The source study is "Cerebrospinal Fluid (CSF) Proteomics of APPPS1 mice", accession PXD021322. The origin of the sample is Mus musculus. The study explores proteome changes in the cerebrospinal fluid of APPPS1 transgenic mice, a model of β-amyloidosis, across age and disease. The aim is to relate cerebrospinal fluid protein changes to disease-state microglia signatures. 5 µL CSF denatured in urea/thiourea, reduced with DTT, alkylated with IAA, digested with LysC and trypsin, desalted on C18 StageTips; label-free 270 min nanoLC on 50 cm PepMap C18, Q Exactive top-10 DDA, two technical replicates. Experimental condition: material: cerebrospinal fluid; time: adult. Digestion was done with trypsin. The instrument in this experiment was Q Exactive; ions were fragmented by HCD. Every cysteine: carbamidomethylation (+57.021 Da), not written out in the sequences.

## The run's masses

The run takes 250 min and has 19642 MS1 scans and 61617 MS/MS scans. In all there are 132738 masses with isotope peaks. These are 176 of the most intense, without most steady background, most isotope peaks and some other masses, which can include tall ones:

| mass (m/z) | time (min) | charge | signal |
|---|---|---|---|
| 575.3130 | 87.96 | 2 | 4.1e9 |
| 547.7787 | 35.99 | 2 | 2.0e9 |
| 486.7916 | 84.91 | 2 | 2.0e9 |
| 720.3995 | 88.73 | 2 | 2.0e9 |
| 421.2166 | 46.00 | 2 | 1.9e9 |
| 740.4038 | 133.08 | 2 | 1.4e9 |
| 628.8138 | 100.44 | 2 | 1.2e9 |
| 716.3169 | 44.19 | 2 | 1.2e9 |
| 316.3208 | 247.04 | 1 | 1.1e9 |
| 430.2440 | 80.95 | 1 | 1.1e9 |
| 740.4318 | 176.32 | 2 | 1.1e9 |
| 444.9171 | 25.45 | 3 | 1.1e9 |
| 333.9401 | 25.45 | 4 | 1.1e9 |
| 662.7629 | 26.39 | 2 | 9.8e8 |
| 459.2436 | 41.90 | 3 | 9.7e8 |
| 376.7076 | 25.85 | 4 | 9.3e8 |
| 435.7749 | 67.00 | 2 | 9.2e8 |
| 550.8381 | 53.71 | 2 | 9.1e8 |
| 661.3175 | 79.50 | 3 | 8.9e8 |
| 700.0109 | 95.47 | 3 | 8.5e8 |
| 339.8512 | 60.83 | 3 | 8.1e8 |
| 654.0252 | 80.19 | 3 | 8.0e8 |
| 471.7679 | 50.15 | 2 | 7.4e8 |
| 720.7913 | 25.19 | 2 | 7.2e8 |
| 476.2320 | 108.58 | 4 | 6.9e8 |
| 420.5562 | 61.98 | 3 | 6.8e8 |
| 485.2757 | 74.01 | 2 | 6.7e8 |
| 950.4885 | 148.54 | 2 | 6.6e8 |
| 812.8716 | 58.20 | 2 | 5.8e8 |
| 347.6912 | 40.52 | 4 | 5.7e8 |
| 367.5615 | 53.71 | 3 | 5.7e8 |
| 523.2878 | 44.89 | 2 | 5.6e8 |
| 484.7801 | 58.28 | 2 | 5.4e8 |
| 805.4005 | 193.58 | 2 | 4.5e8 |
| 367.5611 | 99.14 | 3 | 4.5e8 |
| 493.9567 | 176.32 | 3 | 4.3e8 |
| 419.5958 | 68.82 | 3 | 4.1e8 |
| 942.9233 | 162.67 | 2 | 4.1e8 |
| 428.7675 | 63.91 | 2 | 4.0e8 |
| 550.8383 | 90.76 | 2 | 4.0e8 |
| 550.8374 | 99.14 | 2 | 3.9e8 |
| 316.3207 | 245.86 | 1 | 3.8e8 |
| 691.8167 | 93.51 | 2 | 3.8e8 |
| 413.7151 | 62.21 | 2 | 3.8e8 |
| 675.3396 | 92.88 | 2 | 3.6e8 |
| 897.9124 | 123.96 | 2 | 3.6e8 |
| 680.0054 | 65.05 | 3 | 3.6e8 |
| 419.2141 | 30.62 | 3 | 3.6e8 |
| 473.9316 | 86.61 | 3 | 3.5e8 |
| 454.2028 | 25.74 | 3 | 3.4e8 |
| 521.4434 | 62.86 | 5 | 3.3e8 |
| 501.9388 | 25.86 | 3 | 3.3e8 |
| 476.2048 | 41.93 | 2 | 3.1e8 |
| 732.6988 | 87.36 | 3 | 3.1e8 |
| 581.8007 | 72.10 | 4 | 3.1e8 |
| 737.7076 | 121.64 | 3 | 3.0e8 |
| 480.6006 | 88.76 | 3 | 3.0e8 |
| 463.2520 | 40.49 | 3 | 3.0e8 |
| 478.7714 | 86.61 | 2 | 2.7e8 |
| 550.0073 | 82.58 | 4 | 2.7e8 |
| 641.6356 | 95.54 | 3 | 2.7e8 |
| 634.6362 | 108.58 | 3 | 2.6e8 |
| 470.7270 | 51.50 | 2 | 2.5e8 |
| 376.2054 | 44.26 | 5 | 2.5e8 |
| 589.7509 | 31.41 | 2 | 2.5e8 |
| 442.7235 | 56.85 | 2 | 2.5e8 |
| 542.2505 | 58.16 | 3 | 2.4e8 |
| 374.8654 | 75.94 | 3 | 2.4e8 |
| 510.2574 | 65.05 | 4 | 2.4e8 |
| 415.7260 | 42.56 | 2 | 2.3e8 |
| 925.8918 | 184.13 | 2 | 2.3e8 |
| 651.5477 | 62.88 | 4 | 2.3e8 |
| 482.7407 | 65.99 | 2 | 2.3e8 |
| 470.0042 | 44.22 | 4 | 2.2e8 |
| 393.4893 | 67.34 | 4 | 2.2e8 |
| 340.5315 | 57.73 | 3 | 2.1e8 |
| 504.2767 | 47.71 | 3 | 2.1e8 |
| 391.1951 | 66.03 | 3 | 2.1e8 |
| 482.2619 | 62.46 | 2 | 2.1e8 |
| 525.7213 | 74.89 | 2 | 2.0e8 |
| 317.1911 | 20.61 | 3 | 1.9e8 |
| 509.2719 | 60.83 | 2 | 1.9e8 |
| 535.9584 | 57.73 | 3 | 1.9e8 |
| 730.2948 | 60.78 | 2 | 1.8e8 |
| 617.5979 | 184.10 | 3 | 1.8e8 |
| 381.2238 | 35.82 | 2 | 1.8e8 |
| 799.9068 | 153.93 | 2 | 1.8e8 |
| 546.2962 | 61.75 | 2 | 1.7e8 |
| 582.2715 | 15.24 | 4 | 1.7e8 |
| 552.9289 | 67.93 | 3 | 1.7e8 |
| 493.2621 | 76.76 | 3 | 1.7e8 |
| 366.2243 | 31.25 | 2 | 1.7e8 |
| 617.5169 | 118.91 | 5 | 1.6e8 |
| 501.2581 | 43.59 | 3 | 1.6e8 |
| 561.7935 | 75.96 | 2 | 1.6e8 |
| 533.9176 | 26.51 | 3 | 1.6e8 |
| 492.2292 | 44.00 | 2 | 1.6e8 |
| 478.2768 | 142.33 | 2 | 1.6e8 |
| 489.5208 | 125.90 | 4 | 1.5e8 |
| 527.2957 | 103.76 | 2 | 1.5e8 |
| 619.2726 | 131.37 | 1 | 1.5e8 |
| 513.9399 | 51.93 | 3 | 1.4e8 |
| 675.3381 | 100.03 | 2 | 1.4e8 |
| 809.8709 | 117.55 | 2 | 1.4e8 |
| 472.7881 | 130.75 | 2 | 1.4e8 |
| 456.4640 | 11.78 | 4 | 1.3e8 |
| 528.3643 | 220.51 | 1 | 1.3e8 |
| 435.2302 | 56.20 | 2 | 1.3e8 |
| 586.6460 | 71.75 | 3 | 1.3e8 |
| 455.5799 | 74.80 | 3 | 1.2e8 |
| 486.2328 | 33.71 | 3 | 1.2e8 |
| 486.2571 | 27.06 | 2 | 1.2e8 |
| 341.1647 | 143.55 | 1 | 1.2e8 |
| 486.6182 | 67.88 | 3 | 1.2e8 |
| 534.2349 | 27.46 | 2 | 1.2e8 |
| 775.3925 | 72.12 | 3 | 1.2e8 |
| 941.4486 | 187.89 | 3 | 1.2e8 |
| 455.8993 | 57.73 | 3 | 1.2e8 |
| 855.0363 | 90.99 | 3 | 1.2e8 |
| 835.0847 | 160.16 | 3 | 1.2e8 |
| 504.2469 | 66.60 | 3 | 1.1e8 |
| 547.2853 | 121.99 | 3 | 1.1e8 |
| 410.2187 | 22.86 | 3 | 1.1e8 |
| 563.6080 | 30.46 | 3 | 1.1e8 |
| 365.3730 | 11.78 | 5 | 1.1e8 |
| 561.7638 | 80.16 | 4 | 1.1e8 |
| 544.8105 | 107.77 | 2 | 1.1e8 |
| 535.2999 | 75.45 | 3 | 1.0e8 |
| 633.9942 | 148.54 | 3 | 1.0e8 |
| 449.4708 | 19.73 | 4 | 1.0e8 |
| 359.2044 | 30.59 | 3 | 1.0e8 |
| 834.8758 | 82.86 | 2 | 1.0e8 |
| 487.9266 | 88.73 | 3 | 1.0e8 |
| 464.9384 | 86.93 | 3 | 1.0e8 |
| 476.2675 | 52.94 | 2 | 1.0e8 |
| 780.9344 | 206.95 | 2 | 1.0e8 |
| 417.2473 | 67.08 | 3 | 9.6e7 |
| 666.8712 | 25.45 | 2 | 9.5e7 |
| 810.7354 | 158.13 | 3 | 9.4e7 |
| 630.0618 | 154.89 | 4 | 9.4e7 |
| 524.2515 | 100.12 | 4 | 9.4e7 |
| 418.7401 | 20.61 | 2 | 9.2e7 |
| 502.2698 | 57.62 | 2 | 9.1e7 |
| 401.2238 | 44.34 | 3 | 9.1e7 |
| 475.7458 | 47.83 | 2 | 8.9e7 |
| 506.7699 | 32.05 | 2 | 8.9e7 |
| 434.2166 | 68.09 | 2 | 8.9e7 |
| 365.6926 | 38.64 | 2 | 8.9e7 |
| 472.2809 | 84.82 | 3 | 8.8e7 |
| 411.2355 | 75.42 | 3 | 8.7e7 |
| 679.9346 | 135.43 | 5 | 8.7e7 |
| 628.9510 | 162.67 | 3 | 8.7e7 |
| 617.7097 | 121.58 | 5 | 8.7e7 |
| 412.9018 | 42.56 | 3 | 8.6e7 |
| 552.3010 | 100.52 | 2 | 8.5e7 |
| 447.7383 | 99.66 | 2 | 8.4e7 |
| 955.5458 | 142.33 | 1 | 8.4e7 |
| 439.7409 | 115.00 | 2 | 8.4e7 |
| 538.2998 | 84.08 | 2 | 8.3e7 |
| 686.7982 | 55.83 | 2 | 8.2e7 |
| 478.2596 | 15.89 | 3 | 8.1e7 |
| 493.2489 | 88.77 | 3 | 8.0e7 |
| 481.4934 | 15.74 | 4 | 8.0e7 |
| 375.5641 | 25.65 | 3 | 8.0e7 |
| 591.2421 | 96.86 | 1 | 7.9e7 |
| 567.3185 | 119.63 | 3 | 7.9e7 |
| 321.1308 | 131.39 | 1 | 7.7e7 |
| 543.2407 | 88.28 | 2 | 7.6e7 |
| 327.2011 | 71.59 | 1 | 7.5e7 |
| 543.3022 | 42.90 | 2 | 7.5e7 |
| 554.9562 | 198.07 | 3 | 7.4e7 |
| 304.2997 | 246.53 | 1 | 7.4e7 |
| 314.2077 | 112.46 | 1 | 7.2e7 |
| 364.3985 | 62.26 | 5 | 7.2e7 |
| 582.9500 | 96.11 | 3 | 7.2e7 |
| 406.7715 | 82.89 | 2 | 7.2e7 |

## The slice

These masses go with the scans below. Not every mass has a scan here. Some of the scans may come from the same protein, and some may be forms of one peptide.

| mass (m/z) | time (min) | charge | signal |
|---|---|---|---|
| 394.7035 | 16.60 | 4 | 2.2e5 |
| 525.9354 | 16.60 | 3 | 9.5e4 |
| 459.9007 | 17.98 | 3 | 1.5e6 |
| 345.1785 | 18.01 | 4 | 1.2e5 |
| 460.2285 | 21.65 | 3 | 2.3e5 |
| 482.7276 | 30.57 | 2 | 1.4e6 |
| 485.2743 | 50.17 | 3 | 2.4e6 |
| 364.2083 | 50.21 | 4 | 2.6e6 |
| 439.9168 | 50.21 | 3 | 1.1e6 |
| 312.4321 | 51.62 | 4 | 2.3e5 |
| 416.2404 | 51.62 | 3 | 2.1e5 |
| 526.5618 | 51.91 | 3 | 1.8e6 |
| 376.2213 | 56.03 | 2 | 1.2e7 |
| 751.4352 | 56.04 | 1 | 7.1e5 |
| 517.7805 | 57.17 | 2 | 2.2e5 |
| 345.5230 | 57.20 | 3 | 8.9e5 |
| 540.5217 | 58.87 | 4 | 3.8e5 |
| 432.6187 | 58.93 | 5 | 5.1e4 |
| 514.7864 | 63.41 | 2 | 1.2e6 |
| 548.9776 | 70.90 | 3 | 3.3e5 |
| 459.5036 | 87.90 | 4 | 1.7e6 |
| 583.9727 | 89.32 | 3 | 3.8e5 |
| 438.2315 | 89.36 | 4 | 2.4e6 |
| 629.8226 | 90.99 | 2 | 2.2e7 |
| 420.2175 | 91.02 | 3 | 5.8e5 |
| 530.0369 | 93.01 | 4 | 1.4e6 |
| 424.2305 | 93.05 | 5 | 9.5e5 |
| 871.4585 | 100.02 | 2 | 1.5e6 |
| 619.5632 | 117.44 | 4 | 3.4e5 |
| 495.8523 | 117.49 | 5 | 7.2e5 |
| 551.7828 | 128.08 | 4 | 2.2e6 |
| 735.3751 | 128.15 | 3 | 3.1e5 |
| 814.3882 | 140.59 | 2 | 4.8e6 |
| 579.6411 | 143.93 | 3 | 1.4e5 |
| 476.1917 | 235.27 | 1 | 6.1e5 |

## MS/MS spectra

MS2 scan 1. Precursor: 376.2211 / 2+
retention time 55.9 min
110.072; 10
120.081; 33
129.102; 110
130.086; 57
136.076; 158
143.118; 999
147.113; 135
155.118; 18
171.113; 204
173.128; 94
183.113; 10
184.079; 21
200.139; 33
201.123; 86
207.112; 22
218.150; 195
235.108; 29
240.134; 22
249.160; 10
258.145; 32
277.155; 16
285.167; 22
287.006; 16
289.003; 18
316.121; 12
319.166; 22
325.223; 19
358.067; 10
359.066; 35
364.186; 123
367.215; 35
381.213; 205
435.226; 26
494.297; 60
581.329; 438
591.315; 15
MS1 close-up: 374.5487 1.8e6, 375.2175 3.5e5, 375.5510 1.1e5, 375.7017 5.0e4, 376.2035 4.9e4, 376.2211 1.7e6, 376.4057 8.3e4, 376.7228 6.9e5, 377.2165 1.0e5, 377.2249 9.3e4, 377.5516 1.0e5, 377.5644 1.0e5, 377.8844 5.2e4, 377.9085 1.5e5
Assignments: y1 +K = 147.113 | y2 +A = 218.150 | y3 +Y = 381.213 | y4 +L = 494.297 | y5 +S = 581.329 | b2 +GL = 171.113 | b3 +S = 258.145 | y1-H2O = 129.102 | y1-NH3 = 130.086 | y2-H2O = 200.139 | y2-NH3 = 201.123 | y3-NH3 = 364.186 | b3-H2O = 240.134 | a2 = 143.118 | prec-H2O++ = 367.215 | YA-CO internal = 207.112 | YA internal = 235.108 | LY-CO internal = 249.160 | LY internal = 277.155 | SLYA internal = 435.226 | imm. Y = 136.076
Candidate: GLSLYAK
Confidence: 0.85
Runners-up: something unlisted [0.15]

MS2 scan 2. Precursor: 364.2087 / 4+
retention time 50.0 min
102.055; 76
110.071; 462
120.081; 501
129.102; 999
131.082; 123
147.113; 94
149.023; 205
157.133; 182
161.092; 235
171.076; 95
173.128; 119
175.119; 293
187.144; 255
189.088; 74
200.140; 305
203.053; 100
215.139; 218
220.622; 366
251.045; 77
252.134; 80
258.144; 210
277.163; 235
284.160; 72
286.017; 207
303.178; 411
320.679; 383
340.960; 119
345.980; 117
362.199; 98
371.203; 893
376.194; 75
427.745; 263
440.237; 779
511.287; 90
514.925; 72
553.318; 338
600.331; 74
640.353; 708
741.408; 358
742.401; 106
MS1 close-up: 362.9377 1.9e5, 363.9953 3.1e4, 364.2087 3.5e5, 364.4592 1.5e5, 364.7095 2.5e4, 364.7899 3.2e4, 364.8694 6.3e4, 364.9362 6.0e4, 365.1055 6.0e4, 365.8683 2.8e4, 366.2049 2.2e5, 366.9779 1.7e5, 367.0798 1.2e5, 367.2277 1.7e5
Assignments: y1 +R = 175.119 | y2 +Q = 303.178 | y3 +H = 440.237 | y3++ = 220.622 | y4 +L = 553.318 | y4++ = 277.163 | y5 +S = 640.353 | y5++ = 320.679 | y6 +T = 741.408 | y6++ = 371.203 | y7++ +L = 427.745 | b2 +AK = 200.140 | b6 = 600.331 | y6-H2O++ = 362.199 | b5-H2O = 511.287 | TS-CO internal = 161.092 | TS-H2O internal = 171.076 | LT-CO internal = 187.144 | TS internal = 189.088 | LT internal = 215.139 | imm. E = 102.055 | imm. H = 110.071
Candidate: AKIESALTSLHQR
Confidence: 0.99

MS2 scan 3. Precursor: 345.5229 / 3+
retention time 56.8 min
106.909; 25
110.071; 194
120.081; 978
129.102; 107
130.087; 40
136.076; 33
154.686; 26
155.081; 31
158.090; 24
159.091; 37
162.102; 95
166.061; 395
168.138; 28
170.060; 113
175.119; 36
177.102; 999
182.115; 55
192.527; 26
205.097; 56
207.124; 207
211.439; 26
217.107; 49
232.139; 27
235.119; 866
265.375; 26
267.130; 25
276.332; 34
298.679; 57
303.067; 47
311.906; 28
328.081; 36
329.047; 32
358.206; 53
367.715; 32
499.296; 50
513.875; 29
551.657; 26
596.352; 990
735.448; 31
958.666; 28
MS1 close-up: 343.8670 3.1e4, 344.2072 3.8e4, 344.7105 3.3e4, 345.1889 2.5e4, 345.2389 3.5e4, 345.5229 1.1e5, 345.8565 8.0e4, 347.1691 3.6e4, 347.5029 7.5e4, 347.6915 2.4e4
Assignments: y1 +R = 175.119 | y2 +G = 232.139 | y5 +GPL = 499.296 | y6 +P = 596.352 | y6++ = 298.679 | b2 +GF = 205.097 | y1-NH3 = 158.090 | a2 = 177.102 | PG internal = 155.081 | PH-CO internal = 207.124 | PH internal = 235.119 | imm. H = 110.071 | imm. F = 120.081
Candidate: GFPHPGPLGR
Confidence: 0.95

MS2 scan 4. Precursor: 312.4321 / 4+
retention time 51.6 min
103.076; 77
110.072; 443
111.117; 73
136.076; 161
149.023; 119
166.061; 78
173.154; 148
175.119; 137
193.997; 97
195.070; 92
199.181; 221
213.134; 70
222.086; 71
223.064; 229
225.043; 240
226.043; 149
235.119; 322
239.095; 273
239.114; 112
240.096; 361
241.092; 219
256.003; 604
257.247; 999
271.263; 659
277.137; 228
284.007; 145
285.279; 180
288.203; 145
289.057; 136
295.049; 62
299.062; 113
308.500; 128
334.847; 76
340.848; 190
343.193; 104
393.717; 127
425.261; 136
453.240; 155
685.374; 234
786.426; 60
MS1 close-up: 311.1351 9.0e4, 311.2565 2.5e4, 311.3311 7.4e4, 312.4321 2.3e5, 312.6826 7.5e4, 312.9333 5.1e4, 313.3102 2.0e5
Assignments: y1 +R = 175.119 | y2 +I = 288.203 | y3 +H = 425.261 | y3++ = 213.134 | y5 +PY = 685.374 | y5++ = 343.193 | y6 +T = 786.426 | y6++ = 393.717 | y7+++ +H = 308.500 | y8+++ +P = 340.848 | y7-H2O++ = 453.240 | a2 = 199.181 | imm. H = 110.072 | imm. Y = 136.076
Candidate: LLPHTPYHIR
Confidence: 0.99

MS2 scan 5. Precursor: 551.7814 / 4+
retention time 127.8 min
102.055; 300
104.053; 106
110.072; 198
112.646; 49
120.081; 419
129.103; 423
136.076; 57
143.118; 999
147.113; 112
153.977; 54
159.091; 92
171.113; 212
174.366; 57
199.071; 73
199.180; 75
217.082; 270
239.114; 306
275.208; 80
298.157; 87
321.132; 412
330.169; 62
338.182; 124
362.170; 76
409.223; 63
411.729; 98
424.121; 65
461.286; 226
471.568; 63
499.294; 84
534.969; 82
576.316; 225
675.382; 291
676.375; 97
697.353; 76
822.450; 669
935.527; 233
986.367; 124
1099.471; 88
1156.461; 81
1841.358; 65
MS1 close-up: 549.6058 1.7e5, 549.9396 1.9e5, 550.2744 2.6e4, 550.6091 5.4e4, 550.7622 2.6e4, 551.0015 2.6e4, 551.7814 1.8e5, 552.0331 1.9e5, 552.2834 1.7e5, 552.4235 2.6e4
Assignments: y1 +K = 147.113 | y2 +K = 275.208 | y3 +W = 461.286 | y4 +D = 576.316 | y5 +V = 675.382 | y6 +F = 822.450 | y6++ = 411.729 | y7 +I = 935.527 | b2 +AV = 171.113 | b4 +TH = 409.223 | y1-H2O = 129.103 | a2 = 143.118 | ES-H2O internal = 199.071 | ES internal = 217.082 | TH internal = 239.114 | SEI internal = 330.169 | VTH internal = 338.182 | FVD internal = 362.170 | imm. E = 102.055 | imm. M = 104.053 | imm. H = 110.072 | imm. F = 120.081 | imm. W = 159.091
Candidate: AVTHVGMDESEIIFVDWKK
Confidence: 0.99

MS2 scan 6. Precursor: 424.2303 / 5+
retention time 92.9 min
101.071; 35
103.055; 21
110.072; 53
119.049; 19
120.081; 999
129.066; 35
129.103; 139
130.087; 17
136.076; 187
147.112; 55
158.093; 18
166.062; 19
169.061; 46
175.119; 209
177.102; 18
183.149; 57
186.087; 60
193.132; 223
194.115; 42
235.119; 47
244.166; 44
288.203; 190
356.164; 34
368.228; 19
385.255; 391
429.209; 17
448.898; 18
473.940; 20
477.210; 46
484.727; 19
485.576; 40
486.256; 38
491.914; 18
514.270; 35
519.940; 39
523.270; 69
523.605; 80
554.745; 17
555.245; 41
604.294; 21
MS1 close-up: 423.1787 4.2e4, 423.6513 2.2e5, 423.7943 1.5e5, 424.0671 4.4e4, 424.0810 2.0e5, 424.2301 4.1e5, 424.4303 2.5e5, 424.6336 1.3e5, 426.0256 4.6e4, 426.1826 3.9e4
Assignments: y1 +R = 175.119 | y2 +L = 288.203 | y3 +P = 385.255 | y3++ = 193.132 | b2 +GQ = 186.087 | b4 +KD = 429.209 | b9++ = 484.727 | y3-NH3 = 368.228 | b2-NH3 = 169.061 | a2 = 158.093 | KDNR internal = 514.270 | imm. Q = 101.071 | imm. F = 120.081
Candidate: GQKDNRPGDKFQLTFPLR
Confidence: 0.90

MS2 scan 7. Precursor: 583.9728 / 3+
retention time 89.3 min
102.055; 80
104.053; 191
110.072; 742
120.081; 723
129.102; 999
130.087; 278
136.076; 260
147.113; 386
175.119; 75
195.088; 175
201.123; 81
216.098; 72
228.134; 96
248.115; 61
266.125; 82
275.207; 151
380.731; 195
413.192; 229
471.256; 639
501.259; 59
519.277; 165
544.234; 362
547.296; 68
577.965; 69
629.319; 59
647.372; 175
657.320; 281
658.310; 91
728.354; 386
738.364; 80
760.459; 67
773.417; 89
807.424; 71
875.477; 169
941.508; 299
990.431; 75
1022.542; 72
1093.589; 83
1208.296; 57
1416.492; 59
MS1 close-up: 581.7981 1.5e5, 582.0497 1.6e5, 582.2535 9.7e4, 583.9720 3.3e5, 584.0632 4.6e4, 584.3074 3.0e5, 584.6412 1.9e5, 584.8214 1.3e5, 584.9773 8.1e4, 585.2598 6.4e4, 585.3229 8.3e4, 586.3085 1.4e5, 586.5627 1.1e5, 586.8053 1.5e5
Assignments: y1 +K = 147.113 | y2 +K = 275.207 | y4 +DE = 519.277 | y5 +K = 647.372 | y6 +L = 760.459 | y6++ = 380.731 | y7 +D = 875.477 | y8 +F = 1022.542 | y9 +A = 1093.589 | y9++ = 547.296 | b2 +HG = 195.088 | b3 +A = 266.125 | b4 +F = 413.192 | b5 +M = 544.234 | b6 +L = 657.320 | b7 +A = 728.354 | b13++ = 738.364 | y1-H2O = 129.102 | y1-NH3 = 130.087 | y4-H2O = 501.259 | b3-H2O = 248.115 | a6 = 629.319 | prec-H2O+++ = 577.965 | imm. E = 102.055 | imm. M = 104.053 | imm. H = 110.072 | imm. F = 120.081
Candidate: HGAFMLAFDLKDEKK
Confidence: 0.99

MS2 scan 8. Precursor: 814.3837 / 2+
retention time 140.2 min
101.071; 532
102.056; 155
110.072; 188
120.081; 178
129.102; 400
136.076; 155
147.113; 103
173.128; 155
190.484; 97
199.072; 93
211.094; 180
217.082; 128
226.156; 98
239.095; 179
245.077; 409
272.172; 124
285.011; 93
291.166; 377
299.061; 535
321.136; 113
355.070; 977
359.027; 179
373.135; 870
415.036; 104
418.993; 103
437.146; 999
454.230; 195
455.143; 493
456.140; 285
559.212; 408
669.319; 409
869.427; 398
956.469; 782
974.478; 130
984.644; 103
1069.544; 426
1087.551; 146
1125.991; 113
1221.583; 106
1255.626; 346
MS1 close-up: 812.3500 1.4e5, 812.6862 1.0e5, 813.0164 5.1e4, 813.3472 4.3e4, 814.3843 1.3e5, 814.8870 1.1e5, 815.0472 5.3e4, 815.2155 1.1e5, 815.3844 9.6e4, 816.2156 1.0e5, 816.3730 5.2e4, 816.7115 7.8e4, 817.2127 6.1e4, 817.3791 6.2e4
Assignments: y1 +K = 147.113 | y3 +SG = 291.166 | y4 +Y = 454.230 | y6 +SQ = 669.319 | y8 +SI = 869.427 | y9 +S = 956.469 | y10 +L = 1069.544 | y11 +W = 1255.626 | b2 +DE = 245.077 | b3 +Q = 373.135 | b4 +W = 559.212 | y1-H2O = 129.102 | a2 = 217.082 | imm. Q = 101.071 | imm. E = 102.056 | imm. Y = 136.076
Candidate: DEQWLSSISQYSGK
Confidence: 0.99

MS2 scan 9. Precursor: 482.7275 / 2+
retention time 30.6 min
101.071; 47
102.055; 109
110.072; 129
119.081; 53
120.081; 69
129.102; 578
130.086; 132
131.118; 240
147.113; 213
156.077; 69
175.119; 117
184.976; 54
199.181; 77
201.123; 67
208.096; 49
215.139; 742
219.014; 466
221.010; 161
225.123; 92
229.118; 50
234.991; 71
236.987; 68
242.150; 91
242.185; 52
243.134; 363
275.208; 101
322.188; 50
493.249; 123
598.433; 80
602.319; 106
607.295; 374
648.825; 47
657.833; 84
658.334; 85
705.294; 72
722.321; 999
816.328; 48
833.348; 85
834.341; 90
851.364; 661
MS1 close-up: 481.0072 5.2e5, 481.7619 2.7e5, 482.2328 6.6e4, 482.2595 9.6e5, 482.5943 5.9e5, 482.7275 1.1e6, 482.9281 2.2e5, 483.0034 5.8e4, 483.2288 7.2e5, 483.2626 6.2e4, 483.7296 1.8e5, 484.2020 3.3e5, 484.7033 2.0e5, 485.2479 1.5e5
Assignments: y1 +R = 175.119 | y2 +F = 322.188 | y4 +GN = 493.249 | y5 +N = 607.295 | y6 +D = 722.321 | y7 +E = 851.364 | b2 +IE = 243.134 | y6-NH3 = 705.294 | y7-H2O = 833.348 | y7-NH3 = 834.341 | b2-H2O = 225.123 | a2 = 215.139 | imm. E = 102.055 | imm. F = 120.081
Candidate: IEDNGNFR
Confidence: 0.99

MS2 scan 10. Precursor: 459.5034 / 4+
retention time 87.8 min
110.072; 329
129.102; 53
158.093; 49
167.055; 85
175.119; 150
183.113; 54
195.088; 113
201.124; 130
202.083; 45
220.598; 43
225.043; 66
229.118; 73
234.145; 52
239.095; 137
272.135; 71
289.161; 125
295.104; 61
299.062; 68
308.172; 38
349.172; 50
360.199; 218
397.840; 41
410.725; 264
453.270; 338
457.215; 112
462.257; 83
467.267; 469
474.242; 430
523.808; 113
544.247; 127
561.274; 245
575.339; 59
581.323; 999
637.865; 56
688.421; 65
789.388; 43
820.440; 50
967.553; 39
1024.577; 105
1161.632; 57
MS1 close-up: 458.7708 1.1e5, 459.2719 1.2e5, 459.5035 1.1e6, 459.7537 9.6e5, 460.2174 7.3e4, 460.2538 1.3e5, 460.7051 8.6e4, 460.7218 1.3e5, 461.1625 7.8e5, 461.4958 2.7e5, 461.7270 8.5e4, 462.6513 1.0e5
Assignments: y1 +R = 175.119 | y2 +N = 289.161 | y3 +A = 360.199 | y4 +N = 474.242 | y5 +S = 561.274 | y7 +DL = 789.388 | b2 +HG = 195.088 | b3 +I = 308.172 | b7 = 820.440 | b7++ = 410.725 | b8++ +I = 467.267 | b9++ +I = 523.808 | b10 +D = 1161.632 | b10++ = 581.323 | b11++ +L = 637.865 | y1-NH3 = 158.093 | y2-NH3 = 272.135 | y4-NH3 = 457.215 | y5-NH3 = 544.247 | LS-H2O internal = 183.113 | LS internal = 201.124 | SN internal = 202.083 | ID internal = 229.118 | imm. H = 110.072
Candidate: HGILRENIIDLSNANR
Confidence: 0.99

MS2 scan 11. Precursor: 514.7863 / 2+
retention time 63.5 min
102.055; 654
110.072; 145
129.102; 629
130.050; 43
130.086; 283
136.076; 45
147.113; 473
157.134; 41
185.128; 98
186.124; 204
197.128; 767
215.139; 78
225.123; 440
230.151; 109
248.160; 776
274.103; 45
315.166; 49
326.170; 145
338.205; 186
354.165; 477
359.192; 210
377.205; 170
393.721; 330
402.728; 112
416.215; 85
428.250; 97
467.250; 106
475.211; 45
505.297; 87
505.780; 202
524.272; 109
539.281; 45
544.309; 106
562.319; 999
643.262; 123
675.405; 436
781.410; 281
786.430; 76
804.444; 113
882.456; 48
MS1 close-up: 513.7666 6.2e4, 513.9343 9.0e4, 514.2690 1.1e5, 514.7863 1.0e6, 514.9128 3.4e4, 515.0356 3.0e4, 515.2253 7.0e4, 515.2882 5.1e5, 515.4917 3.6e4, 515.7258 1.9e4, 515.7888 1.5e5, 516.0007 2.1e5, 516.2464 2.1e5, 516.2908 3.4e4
Assignments: y1 +K = 147.113 | y2 +T = 248.160 | y3 +E = 377.205 | y4 +K = 505.297 | y5 +G = 562.319 | y6 +L = 675.405 | y6++ = 338.205 | y7 +E = 804.444 | y7++ = 402.728 | b2 +(pyro)-QL = 225.123 | b3 +E = 354.165 | b4 +L = 467.250 | b5 +G = 524.272 | b7 +KE = 781.410 | b8 +T = 882.456 | y1-H2O = 129.102 | y1-NH3 = 130.086 | y2-H2O = 230.151 | y3-H2O = 359.192 | y5-H2O = 544.309 | y7-H2O = 786.430 | y7-H2O++ = 393.721 | a2 = 197.128 | a3 = 326.170 | prec-H2O++ = 505.780 | GK internal = 186.124 | GKE internal = 315.166 | GKET internal = 416.215 | ELGK internal = 428.250 | imm. E = 102.055
Candidate: (pyro)-QLELGKETK
Confidence: 0.99

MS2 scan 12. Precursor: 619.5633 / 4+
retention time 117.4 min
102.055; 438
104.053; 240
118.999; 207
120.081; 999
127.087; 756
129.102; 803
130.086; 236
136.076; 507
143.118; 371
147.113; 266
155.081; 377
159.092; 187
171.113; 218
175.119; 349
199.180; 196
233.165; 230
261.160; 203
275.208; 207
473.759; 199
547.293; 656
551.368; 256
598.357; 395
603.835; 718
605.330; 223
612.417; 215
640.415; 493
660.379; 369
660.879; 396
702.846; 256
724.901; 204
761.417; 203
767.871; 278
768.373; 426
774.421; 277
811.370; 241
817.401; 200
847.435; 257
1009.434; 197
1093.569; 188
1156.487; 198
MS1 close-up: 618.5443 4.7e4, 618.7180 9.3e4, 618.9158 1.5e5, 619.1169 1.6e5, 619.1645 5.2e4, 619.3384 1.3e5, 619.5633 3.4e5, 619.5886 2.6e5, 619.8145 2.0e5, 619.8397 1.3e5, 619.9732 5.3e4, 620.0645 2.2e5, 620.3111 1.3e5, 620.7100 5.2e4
Relative to scan 5, the neutral mass is about 271.13 Da heavier. Shared peaks include scan 5's b2. Moved by the same mass, divided by the ion's charge: that scan's y4 to 847.435 (y6 here), y6 to 1093.569 (y8 here), y6++ to 547.293 (y8++ here).
Assignments: y1 +R = 175.119 | y6 = 847.435 | y7++ +V = 473.759 | y8 +F = 1093.569 | y8++ = 547.293 | y9++ +I = 603.835 | y10++ +I = 660.379 | y11++ +E = 724.901 | b2 +AV = 171.113 | b8 = 811.370 | b11 +ESE = 1156.487 | b10-H2O = 1009.434 | a2 = 143.118 | IF-CO internal = 233.165 | IF internal = 261.160 | imm. E = 102.055 | imm. M = 104.053 | imm. F = 120.081 | imm. W = 159.092 | y10++ isotope = 660.879
Candidate: AVTHVGMDESEIIFVDWKKDR
Confidence: 0.90

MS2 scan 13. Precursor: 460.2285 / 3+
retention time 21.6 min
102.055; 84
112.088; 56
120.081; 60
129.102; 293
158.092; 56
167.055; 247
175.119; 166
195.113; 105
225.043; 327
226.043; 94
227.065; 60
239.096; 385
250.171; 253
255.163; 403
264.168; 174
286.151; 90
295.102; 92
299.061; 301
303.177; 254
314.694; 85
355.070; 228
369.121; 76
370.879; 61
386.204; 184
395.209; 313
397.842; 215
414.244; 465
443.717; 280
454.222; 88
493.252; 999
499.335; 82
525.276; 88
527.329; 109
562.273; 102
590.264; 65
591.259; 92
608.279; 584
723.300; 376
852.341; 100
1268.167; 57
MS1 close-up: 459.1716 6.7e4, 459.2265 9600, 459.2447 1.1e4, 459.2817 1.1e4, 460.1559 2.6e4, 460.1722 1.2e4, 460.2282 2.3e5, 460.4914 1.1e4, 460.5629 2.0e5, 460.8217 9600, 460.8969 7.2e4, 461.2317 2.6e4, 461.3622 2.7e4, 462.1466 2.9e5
Assignments: y1 +R = 175.119 | y4 +GNF = 493.252 | y5 +N(deam) = 608.279 | y6 +D = 723.300 | y7 +E = 852.341 | b2 +RE = 286.151 | b3 +K = 414.244 | b4 +I = 527.329 | b4++ = 264.168 | b6++ +ED = 386.204 | b7++ +N(deam) = 443.717 | y1-NH3 = 158.092 | y5-NH3 = 591.259 | b4-H2O++ = 255.163 | a4 = 499.335 | prec-H2O+++ = 454.222 | imm. E = 102.055 | imm. R-NH3 = 112.088 | imm. F = 120.081
Candidate: REKIEDN(deam)GNFR
Confidence: 0.99

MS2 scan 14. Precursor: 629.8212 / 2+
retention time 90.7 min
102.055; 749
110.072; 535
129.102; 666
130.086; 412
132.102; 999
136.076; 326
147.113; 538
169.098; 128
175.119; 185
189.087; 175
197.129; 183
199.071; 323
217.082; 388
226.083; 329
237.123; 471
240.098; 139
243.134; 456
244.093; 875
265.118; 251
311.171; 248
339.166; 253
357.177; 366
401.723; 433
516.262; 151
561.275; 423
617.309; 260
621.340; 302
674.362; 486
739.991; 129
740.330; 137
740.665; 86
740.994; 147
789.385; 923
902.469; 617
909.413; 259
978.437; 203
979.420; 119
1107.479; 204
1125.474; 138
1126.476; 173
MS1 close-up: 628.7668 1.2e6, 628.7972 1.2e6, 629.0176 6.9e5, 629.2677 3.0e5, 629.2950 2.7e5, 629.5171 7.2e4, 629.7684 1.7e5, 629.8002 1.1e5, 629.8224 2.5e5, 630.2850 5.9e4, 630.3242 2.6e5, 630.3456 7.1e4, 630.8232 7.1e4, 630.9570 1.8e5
Against scan 10, this peptide measures about 576.36 Da lighter. Recurring here: that scan's y1, y5 and y7.
Assignments: y1 +R = 175.119 | y5 = 561.275 | y6 +L = 674.362 | y7 +D = 789.385 | y8 +I = 902.469 | b2 +EN = 244.093 | b3 +I = 357.177 | b2-H2O = 226.083 | b3-H2O = 339.166 | a1 = 102.055
Candidate: ENIIDLSNANR
Confidence: 0.99

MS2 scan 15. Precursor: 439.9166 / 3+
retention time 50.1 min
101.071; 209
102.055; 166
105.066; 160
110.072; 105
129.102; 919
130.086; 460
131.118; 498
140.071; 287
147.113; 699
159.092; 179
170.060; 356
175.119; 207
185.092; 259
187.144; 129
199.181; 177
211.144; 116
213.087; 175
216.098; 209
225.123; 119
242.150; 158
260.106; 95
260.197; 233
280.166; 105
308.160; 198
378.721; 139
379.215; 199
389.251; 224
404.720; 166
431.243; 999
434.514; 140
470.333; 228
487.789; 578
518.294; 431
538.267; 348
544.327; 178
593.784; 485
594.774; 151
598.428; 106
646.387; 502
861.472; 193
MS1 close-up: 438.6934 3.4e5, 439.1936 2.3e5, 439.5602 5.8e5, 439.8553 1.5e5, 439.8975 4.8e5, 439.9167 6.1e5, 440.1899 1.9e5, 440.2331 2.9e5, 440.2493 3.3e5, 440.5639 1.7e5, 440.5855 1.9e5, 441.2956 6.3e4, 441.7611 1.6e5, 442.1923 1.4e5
Assignments: y1 +R = 175.119 | y3 +TI = 389.251 | y4 +E = 518.294 | y5 +K = 646.387 | y7 +SQ = 861.472 | y7++ = 431.243 | y8++ +L = 487.789 | y9++ +I = 544.327 | y6-H2O++ = 378.721 | y6-NH3++ = 379.215 | b2-H2O = 213.087 | a1 = 102.055 | imm. Q = 101.071
Candidate: ETILSQKETIR
Confidence: 0.99

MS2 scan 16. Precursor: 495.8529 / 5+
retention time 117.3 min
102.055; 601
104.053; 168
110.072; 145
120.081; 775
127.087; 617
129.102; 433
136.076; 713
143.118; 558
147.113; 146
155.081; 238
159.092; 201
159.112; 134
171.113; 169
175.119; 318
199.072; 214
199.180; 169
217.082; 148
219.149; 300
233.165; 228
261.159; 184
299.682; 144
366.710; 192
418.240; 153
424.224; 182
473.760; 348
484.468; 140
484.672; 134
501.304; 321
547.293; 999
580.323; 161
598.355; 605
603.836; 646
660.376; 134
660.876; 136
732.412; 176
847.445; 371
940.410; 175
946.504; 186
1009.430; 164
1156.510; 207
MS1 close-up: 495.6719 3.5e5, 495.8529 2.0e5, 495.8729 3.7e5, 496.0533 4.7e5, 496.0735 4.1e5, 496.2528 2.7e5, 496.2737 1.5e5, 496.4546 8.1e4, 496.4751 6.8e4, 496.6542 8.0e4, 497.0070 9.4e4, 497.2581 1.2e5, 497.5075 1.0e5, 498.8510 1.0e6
Same neutral mass as scan 12, in a different charge state and at about the same time. Shared peaks include that scan's b2, b11, y1, y6, y7++, y8++, y9++ and y10++.
Assignments: y1 +R = 175.119 | y3 +KD = 418.240 | y5 +WK = 732.412 | y5++ = 366.710 | y6 +D = 847.445 | y6++ = 424.224 | y7 +V = 946.504 | y7++ = 473.760 | y8++ +F = 547.293 | y9++ +I = 603.836 | y10++ +I = 660.376 | b2 +AV = 171.113 | b9 = 940.410 | b11 +SE = 1156.510 | b10-H2O = 1009.430 | a2 = 143.118 | ES-H2O internal = 199.072 | ES internal = 217.082 | IF-CO internal = 233.165 | IF internal = 261.159 | imm. E = 102.055 | imm. M = 104.053 | imm. H = 110.072 | imm. F = 120.081 | imm. W = 159.092 | y10++ isotope = 660.876
Candidate: AVTHVGMDESEIIFVDWKKDR
Confidence: 0.99

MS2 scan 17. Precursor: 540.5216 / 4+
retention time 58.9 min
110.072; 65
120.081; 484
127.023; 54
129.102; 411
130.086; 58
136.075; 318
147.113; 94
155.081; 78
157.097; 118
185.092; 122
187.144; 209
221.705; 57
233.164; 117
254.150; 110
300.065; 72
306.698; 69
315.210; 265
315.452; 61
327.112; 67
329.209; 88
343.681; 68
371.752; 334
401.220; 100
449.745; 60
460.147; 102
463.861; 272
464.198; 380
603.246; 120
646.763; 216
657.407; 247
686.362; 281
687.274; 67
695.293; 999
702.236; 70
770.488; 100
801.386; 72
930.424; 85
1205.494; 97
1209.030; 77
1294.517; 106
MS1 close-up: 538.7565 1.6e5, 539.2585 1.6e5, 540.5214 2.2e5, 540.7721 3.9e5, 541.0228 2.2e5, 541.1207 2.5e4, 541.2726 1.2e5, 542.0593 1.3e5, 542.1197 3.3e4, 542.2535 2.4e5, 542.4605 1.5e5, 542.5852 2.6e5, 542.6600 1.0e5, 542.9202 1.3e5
Assignments: y1 +K = 147.113 | y5 = 686.362 | y5++ = 343.681 | y6 +D = 801.386 | y7 +E = 930.424 | y9 +CD = 1205.494 | y9++ = 603.246 | y10++ +S = 646.763 | y11++ +P = 695.293 | y11+++ = 463.861 | b2++ +KK = 129.102 | b6 = 657.407 | b6++ = 329.209 | b7 +I = 770.488 | y1-NH3 = 130.086 | PG internal = 155.081 | GV internal = 157.097 | PS internal = 185.092 | PGV internal = 254.150 | PGVF internal = 401.220 | PSCD internal = 460.147 | imm. F = 120.081 | imm. Y = 136.075 | y11+++ isotope = 464.198
Candidate: KKPGVFIPSCDEDGYYRK
Confidence: 0.99

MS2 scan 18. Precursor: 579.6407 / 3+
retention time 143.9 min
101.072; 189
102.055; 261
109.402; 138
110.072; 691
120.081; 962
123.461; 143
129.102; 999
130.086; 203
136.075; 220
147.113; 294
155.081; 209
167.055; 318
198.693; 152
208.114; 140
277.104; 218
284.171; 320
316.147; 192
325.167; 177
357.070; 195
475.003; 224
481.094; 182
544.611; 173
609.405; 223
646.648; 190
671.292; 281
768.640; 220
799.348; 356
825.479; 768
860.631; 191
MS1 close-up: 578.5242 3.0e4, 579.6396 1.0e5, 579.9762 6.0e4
Assignments: y1 +K = 147.113 | y2 +H = 284.171 | y5 +VLI = 609.405 | y7 +SE = 825.479 | b6 = 671.292 | b7 +Q = 799.348 | y1-H2O = 129.102 | y1-NH3 = 130.086 | imm. Q = 101.072 | imm. E = 102.055 | imm. H = 110.072
Candidate: SPEDLEQISEVLIHK
Confidence: 0.90

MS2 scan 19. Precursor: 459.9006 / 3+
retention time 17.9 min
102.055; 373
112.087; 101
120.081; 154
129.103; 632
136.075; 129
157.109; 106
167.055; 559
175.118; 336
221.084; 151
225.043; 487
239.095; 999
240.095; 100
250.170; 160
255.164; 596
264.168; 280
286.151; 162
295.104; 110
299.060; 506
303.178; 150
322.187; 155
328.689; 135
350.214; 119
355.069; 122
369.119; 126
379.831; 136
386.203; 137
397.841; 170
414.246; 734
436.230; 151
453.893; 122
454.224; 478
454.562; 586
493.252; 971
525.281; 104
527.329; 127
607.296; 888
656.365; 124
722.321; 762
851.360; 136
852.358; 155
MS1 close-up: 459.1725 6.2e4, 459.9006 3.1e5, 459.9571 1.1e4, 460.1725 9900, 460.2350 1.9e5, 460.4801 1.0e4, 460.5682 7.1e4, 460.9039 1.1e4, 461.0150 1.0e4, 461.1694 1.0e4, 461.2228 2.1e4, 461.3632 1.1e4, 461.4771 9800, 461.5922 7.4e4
Relative to scan 13, this peptide measures about 0.98 Da lighter. Shared peaks include that scan's b2, b3, b4, b4++, b6++, y1 and y4. Shifted by that mass: scan 13's y5 to 607.296, y6 to 722.321, y7 to 851.360.
Assignments: y1 +R = 175.118 | y2 +F = 322.187 | y3 +N = 436.230 | y4 +G = 493.252 | y5 +N = 607.296 | y6 +D = 722.321 | y7 +E = 851.360 | b2 +RE = 286.151 | b3 +K = 414.246 | b4 +I = 527.329 | b4++ = 264.168 | b5 +E = 656.365 | b5++ = 328.689 | b6++ +D = 386.203 | y1-H2O = 157.109 | b4-H2O++ = 255.164 | prec-H2O+++ = 453.893 | prec-NH3+++ = 454.224 | imm. E = 102.055 | imm. R-NH3 = 112.087 | imm. F = 120.081 | prec-NH3+++ isotope = 454.562
Candidate: REKIEDNGNFR
Confidence: 0.99

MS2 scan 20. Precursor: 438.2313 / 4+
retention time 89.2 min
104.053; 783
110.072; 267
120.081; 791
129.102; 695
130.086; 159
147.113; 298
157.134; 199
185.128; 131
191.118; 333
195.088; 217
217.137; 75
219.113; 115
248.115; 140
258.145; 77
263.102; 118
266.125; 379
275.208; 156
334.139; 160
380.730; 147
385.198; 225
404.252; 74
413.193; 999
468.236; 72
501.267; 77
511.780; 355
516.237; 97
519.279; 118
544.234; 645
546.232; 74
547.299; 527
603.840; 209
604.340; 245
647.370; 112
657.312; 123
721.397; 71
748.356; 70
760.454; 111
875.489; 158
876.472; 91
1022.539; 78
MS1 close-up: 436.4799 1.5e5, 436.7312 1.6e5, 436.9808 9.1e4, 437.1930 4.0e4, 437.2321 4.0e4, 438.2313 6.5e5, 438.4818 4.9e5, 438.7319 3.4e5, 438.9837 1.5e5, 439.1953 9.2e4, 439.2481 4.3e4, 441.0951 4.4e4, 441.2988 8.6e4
Same neutral mass as scan 7, in a different charge state and at about the same time. Recurring here: that scan's y1, y2, y4, y5, y6, y6++, y7 and y9++.
Assignments: y1 +K = 147.113 | y2 +K = 275.208 | y3 +E = 404.252 | y4 +D = 519.279 | y5 +K = 647.370 | y6 +L = 760.454 | y6++ = 380.730 | y7 +D = 875.489 | y8++ +F = 511.780 | y9++ +A = 547.299 | y10++ +L = 603.840 | b2 +HG = 195.088 | b3 +A = 266.125 | b4 +F = 413.193 | b5 +M = 544.234 | b6 +L = 657.312 | y1-H2O = 129.102 | y1-NH3 = 130.086 | y4-H2O = 501.267 | b3-H2O = 248.115 | a4 = 385.198 | a5 = 516.237 | LA-CO internal = 157.134 | LA internal = 185.128 | AF-CO internal = 191.118 | AF internal = 219.113 | EK internal = 258.145 | FD internal = 263.102 | AFD internal = 334.139 | imm. M = 104.053 | imm. H = 110.072 | imm. F = 120.081 | y10++ isotope = 604.340
Candidate: HGAFMLAFDLKDEKK
Confidence: 0.99

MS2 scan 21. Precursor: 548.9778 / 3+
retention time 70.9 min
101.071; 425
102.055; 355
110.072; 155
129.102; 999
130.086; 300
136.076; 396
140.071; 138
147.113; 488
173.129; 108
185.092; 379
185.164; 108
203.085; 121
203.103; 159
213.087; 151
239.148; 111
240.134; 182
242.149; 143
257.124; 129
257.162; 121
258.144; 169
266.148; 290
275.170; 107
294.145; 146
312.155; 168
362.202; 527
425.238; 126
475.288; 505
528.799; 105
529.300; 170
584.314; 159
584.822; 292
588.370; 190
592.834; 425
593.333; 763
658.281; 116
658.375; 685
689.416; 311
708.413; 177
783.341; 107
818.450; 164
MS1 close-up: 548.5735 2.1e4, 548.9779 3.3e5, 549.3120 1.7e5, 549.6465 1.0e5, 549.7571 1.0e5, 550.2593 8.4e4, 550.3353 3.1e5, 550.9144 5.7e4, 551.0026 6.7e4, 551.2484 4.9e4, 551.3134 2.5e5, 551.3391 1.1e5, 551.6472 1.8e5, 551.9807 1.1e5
Assignments: y1 +K = 147.113 | y2 +Q = 275.170 | y3 +S = 362.202 | y4 +L = 475.288 | y5 +I = 588.370 | y6 +T = 689.416 | y7 +E = 818.450 | y11++ = 658.375 | y1-H2O = 129.102 | y1-NH3 = 130.086 | y2-H2O = 257.162 | y2-NH3 = 258.144 | y9-H2O++ = 528.799 | y9-NH3++ = 529.300 | y10-H2O++ = 592.834 | y10-NH3++ = 593.333 | b2-H2O = 213.087 | b3-H2O = 312.155 | b4-H2O = 425.238 | a1 = 102.055 | a2 = 203.103 | LQ internal = 242.149 | QQ internal = 257.124 | imm. Q = 101.071
Candidate: ETVLQQKETILSQK
Confidence: 0.99

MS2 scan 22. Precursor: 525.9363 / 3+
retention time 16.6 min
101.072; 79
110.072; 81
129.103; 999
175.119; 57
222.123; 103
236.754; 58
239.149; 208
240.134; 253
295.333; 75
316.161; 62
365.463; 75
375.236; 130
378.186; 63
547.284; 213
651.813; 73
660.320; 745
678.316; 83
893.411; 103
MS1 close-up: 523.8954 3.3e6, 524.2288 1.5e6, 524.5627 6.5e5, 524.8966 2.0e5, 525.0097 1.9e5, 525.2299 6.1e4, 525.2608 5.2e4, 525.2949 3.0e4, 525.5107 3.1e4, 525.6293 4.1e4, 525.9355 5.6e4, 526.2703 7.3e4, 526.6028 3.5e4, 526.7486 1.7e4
Assignments: y1 +R = 175.119 | y3 +LS = 375.236 | y5 +GD = 547.284 | y6 +M = 678.316 | y8 +NT = 893.411 | y13++ = 660.320 | y13-NH3++ = 651.813 | b2-H2O = 239.149 | b2-NH3 = 240.134 | imm. Q = 101.072
Candidate: KQPGSGKNTMGDLSR
Confidence: 0.90

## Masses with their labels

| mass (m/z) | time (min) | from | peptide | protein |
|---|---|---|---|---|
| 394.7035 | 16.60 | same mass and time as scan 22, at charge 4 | KQPGSGKNTMGDLSR | Nptx1 |
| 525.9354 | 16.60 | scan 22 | KQPGSGKNTMGDLSR | Nptx1 |
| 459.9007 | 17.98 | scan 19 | REKIEDNGNFR | Mup11 (or a close relative) |
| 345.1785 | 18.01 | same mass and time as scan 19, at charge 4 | REKIEDNGNFR | Mup11 (or a close relative) |
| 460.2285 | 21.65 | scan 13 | REKIEDN(deam)GNFR | Mup11 (or a close relative) |
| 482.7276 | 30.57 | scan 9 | IEDNGNFR | Mup11 (or a close relative) |
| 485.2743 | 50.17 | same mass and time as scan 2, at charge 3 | AKIESALTSLHQR | Nptx1 |
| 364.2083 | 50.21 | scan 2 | AKIESALTSLHQR | Nptx1 |
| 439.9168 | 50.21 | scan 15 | ETILSQKETIR | Nptx1 |
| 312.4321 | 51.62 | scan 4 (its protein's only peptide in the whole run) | LLPHTPYHIR | Axl (rests on one peptide) |
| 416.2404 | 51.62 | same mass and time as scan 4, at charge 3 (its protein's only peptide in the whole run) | LLPHTPYHIR | Axl (rests on one peptide) |
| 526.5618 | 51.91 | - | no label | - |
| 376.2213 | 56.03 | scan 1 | GLSLYAK | Orm1 |
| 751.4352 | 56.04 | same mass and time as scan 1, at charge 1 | GLSLYAK | Orm1 |
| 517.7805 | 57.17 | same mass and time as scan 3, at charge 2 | GFPHPGPLGR | Sorcs1 |
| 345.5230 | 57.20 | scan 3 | GFPHPGPLGR | Sorcs1 |
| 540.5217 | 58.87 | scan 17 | KKPGVFIPSCDEDGYYRK | Spock2 |
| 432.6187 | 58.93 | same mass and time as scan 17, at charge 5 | KKPGVFIPSCDEDGYYRK | Spock2 |
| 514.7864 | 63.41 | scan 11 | (pyro)-QLELGKETK | Orm1 |
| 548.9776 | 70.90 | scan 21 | ETVLQQKETILSQK | Nptx1 |
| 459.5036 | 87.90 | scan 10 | HGILRENIIDLSNANR | Mup11 (or a close relative) |
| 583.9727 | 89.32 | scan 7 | HGAFMLAFDLKDEKK | Orm1 (or a close relative) |
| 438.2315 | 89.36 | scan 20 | HGAFMLAFDLKDEKK | Orm1 (or a close relative) |
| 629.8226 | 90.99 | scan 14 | ENIIDLSNANR | Mup11 (or a close relative) |
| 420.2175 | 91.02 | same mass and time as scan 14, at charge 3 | ENIIDLSNANR | Mup11 (or a close relative) |
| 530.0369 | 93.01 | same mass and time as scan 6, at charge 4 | GQKDNRPGDKFQLTFPLR | Nptx1 |
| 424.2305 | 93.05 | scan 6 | GQKDNRPGDKFQLTFPLR | Nptx1 |
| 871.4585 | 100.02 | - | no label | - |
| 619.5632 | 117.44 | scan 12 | AVTHVGMDESEIIFVDWKKDR | Orm1 (or a close relative) |
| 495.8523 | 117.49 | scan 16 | AVTHVGMDESEIIFVDWKKDR | Orm1 (or a close relative) |
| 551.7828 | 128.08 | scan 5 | AVTHVGMDESEIIFVDWKK | Orm1 (or a close relative) |
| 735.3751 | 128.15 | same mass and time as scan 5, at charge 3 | AVTHVGMDESEIIFVDWKK | Orm1 (or a close relative) |
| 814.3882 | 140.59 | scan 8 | DEQWLSSISQYSGK | Spock2 |
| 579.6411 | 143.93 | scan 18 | SPEDLEQISEVLIHK | Sorcs1 |
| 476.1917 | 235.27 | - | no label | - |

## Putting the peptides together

- Scans 1, 5, 7, 11, 12, 16 and 20: 5 peptides of Alpha-1-acid glycoprotein 1 (Orm1, Q60590). These scans cover residues 126-140, 142-148, 163-183 and 191-199 of its 207 residues. 3 of the peptides could also come from a close relative.
- Scans 2, 6, 15, 21 and 22: 5 peptides of Neuronal pentraxin-1 (Nptx1, Q62443). These scans cover residues 63-80, 109-123, 199-211 and 218-235 of its 432 residues.
- Scans 3 and 18: 2 peptides of VPS10 domain-containing receptor SorCS1 (Sorcs1, Q9JLC4). These scans cover residues 55-64 and 1048-1062 of its 1167 residues.
- Scans 8 and 17: 2 peptides of Testican-2 (Spock2, Q9ER58). These scans cover residues 41-54 and 327-344 of its 423 residues.
- Scans 9, 10, 13, 14 and 19: 4 peptides of Major urinary protein 11 (Mup11, P04938). These scans cover residues 48-58 and 160-175 of its 181 residues. Each could also come from a close relative.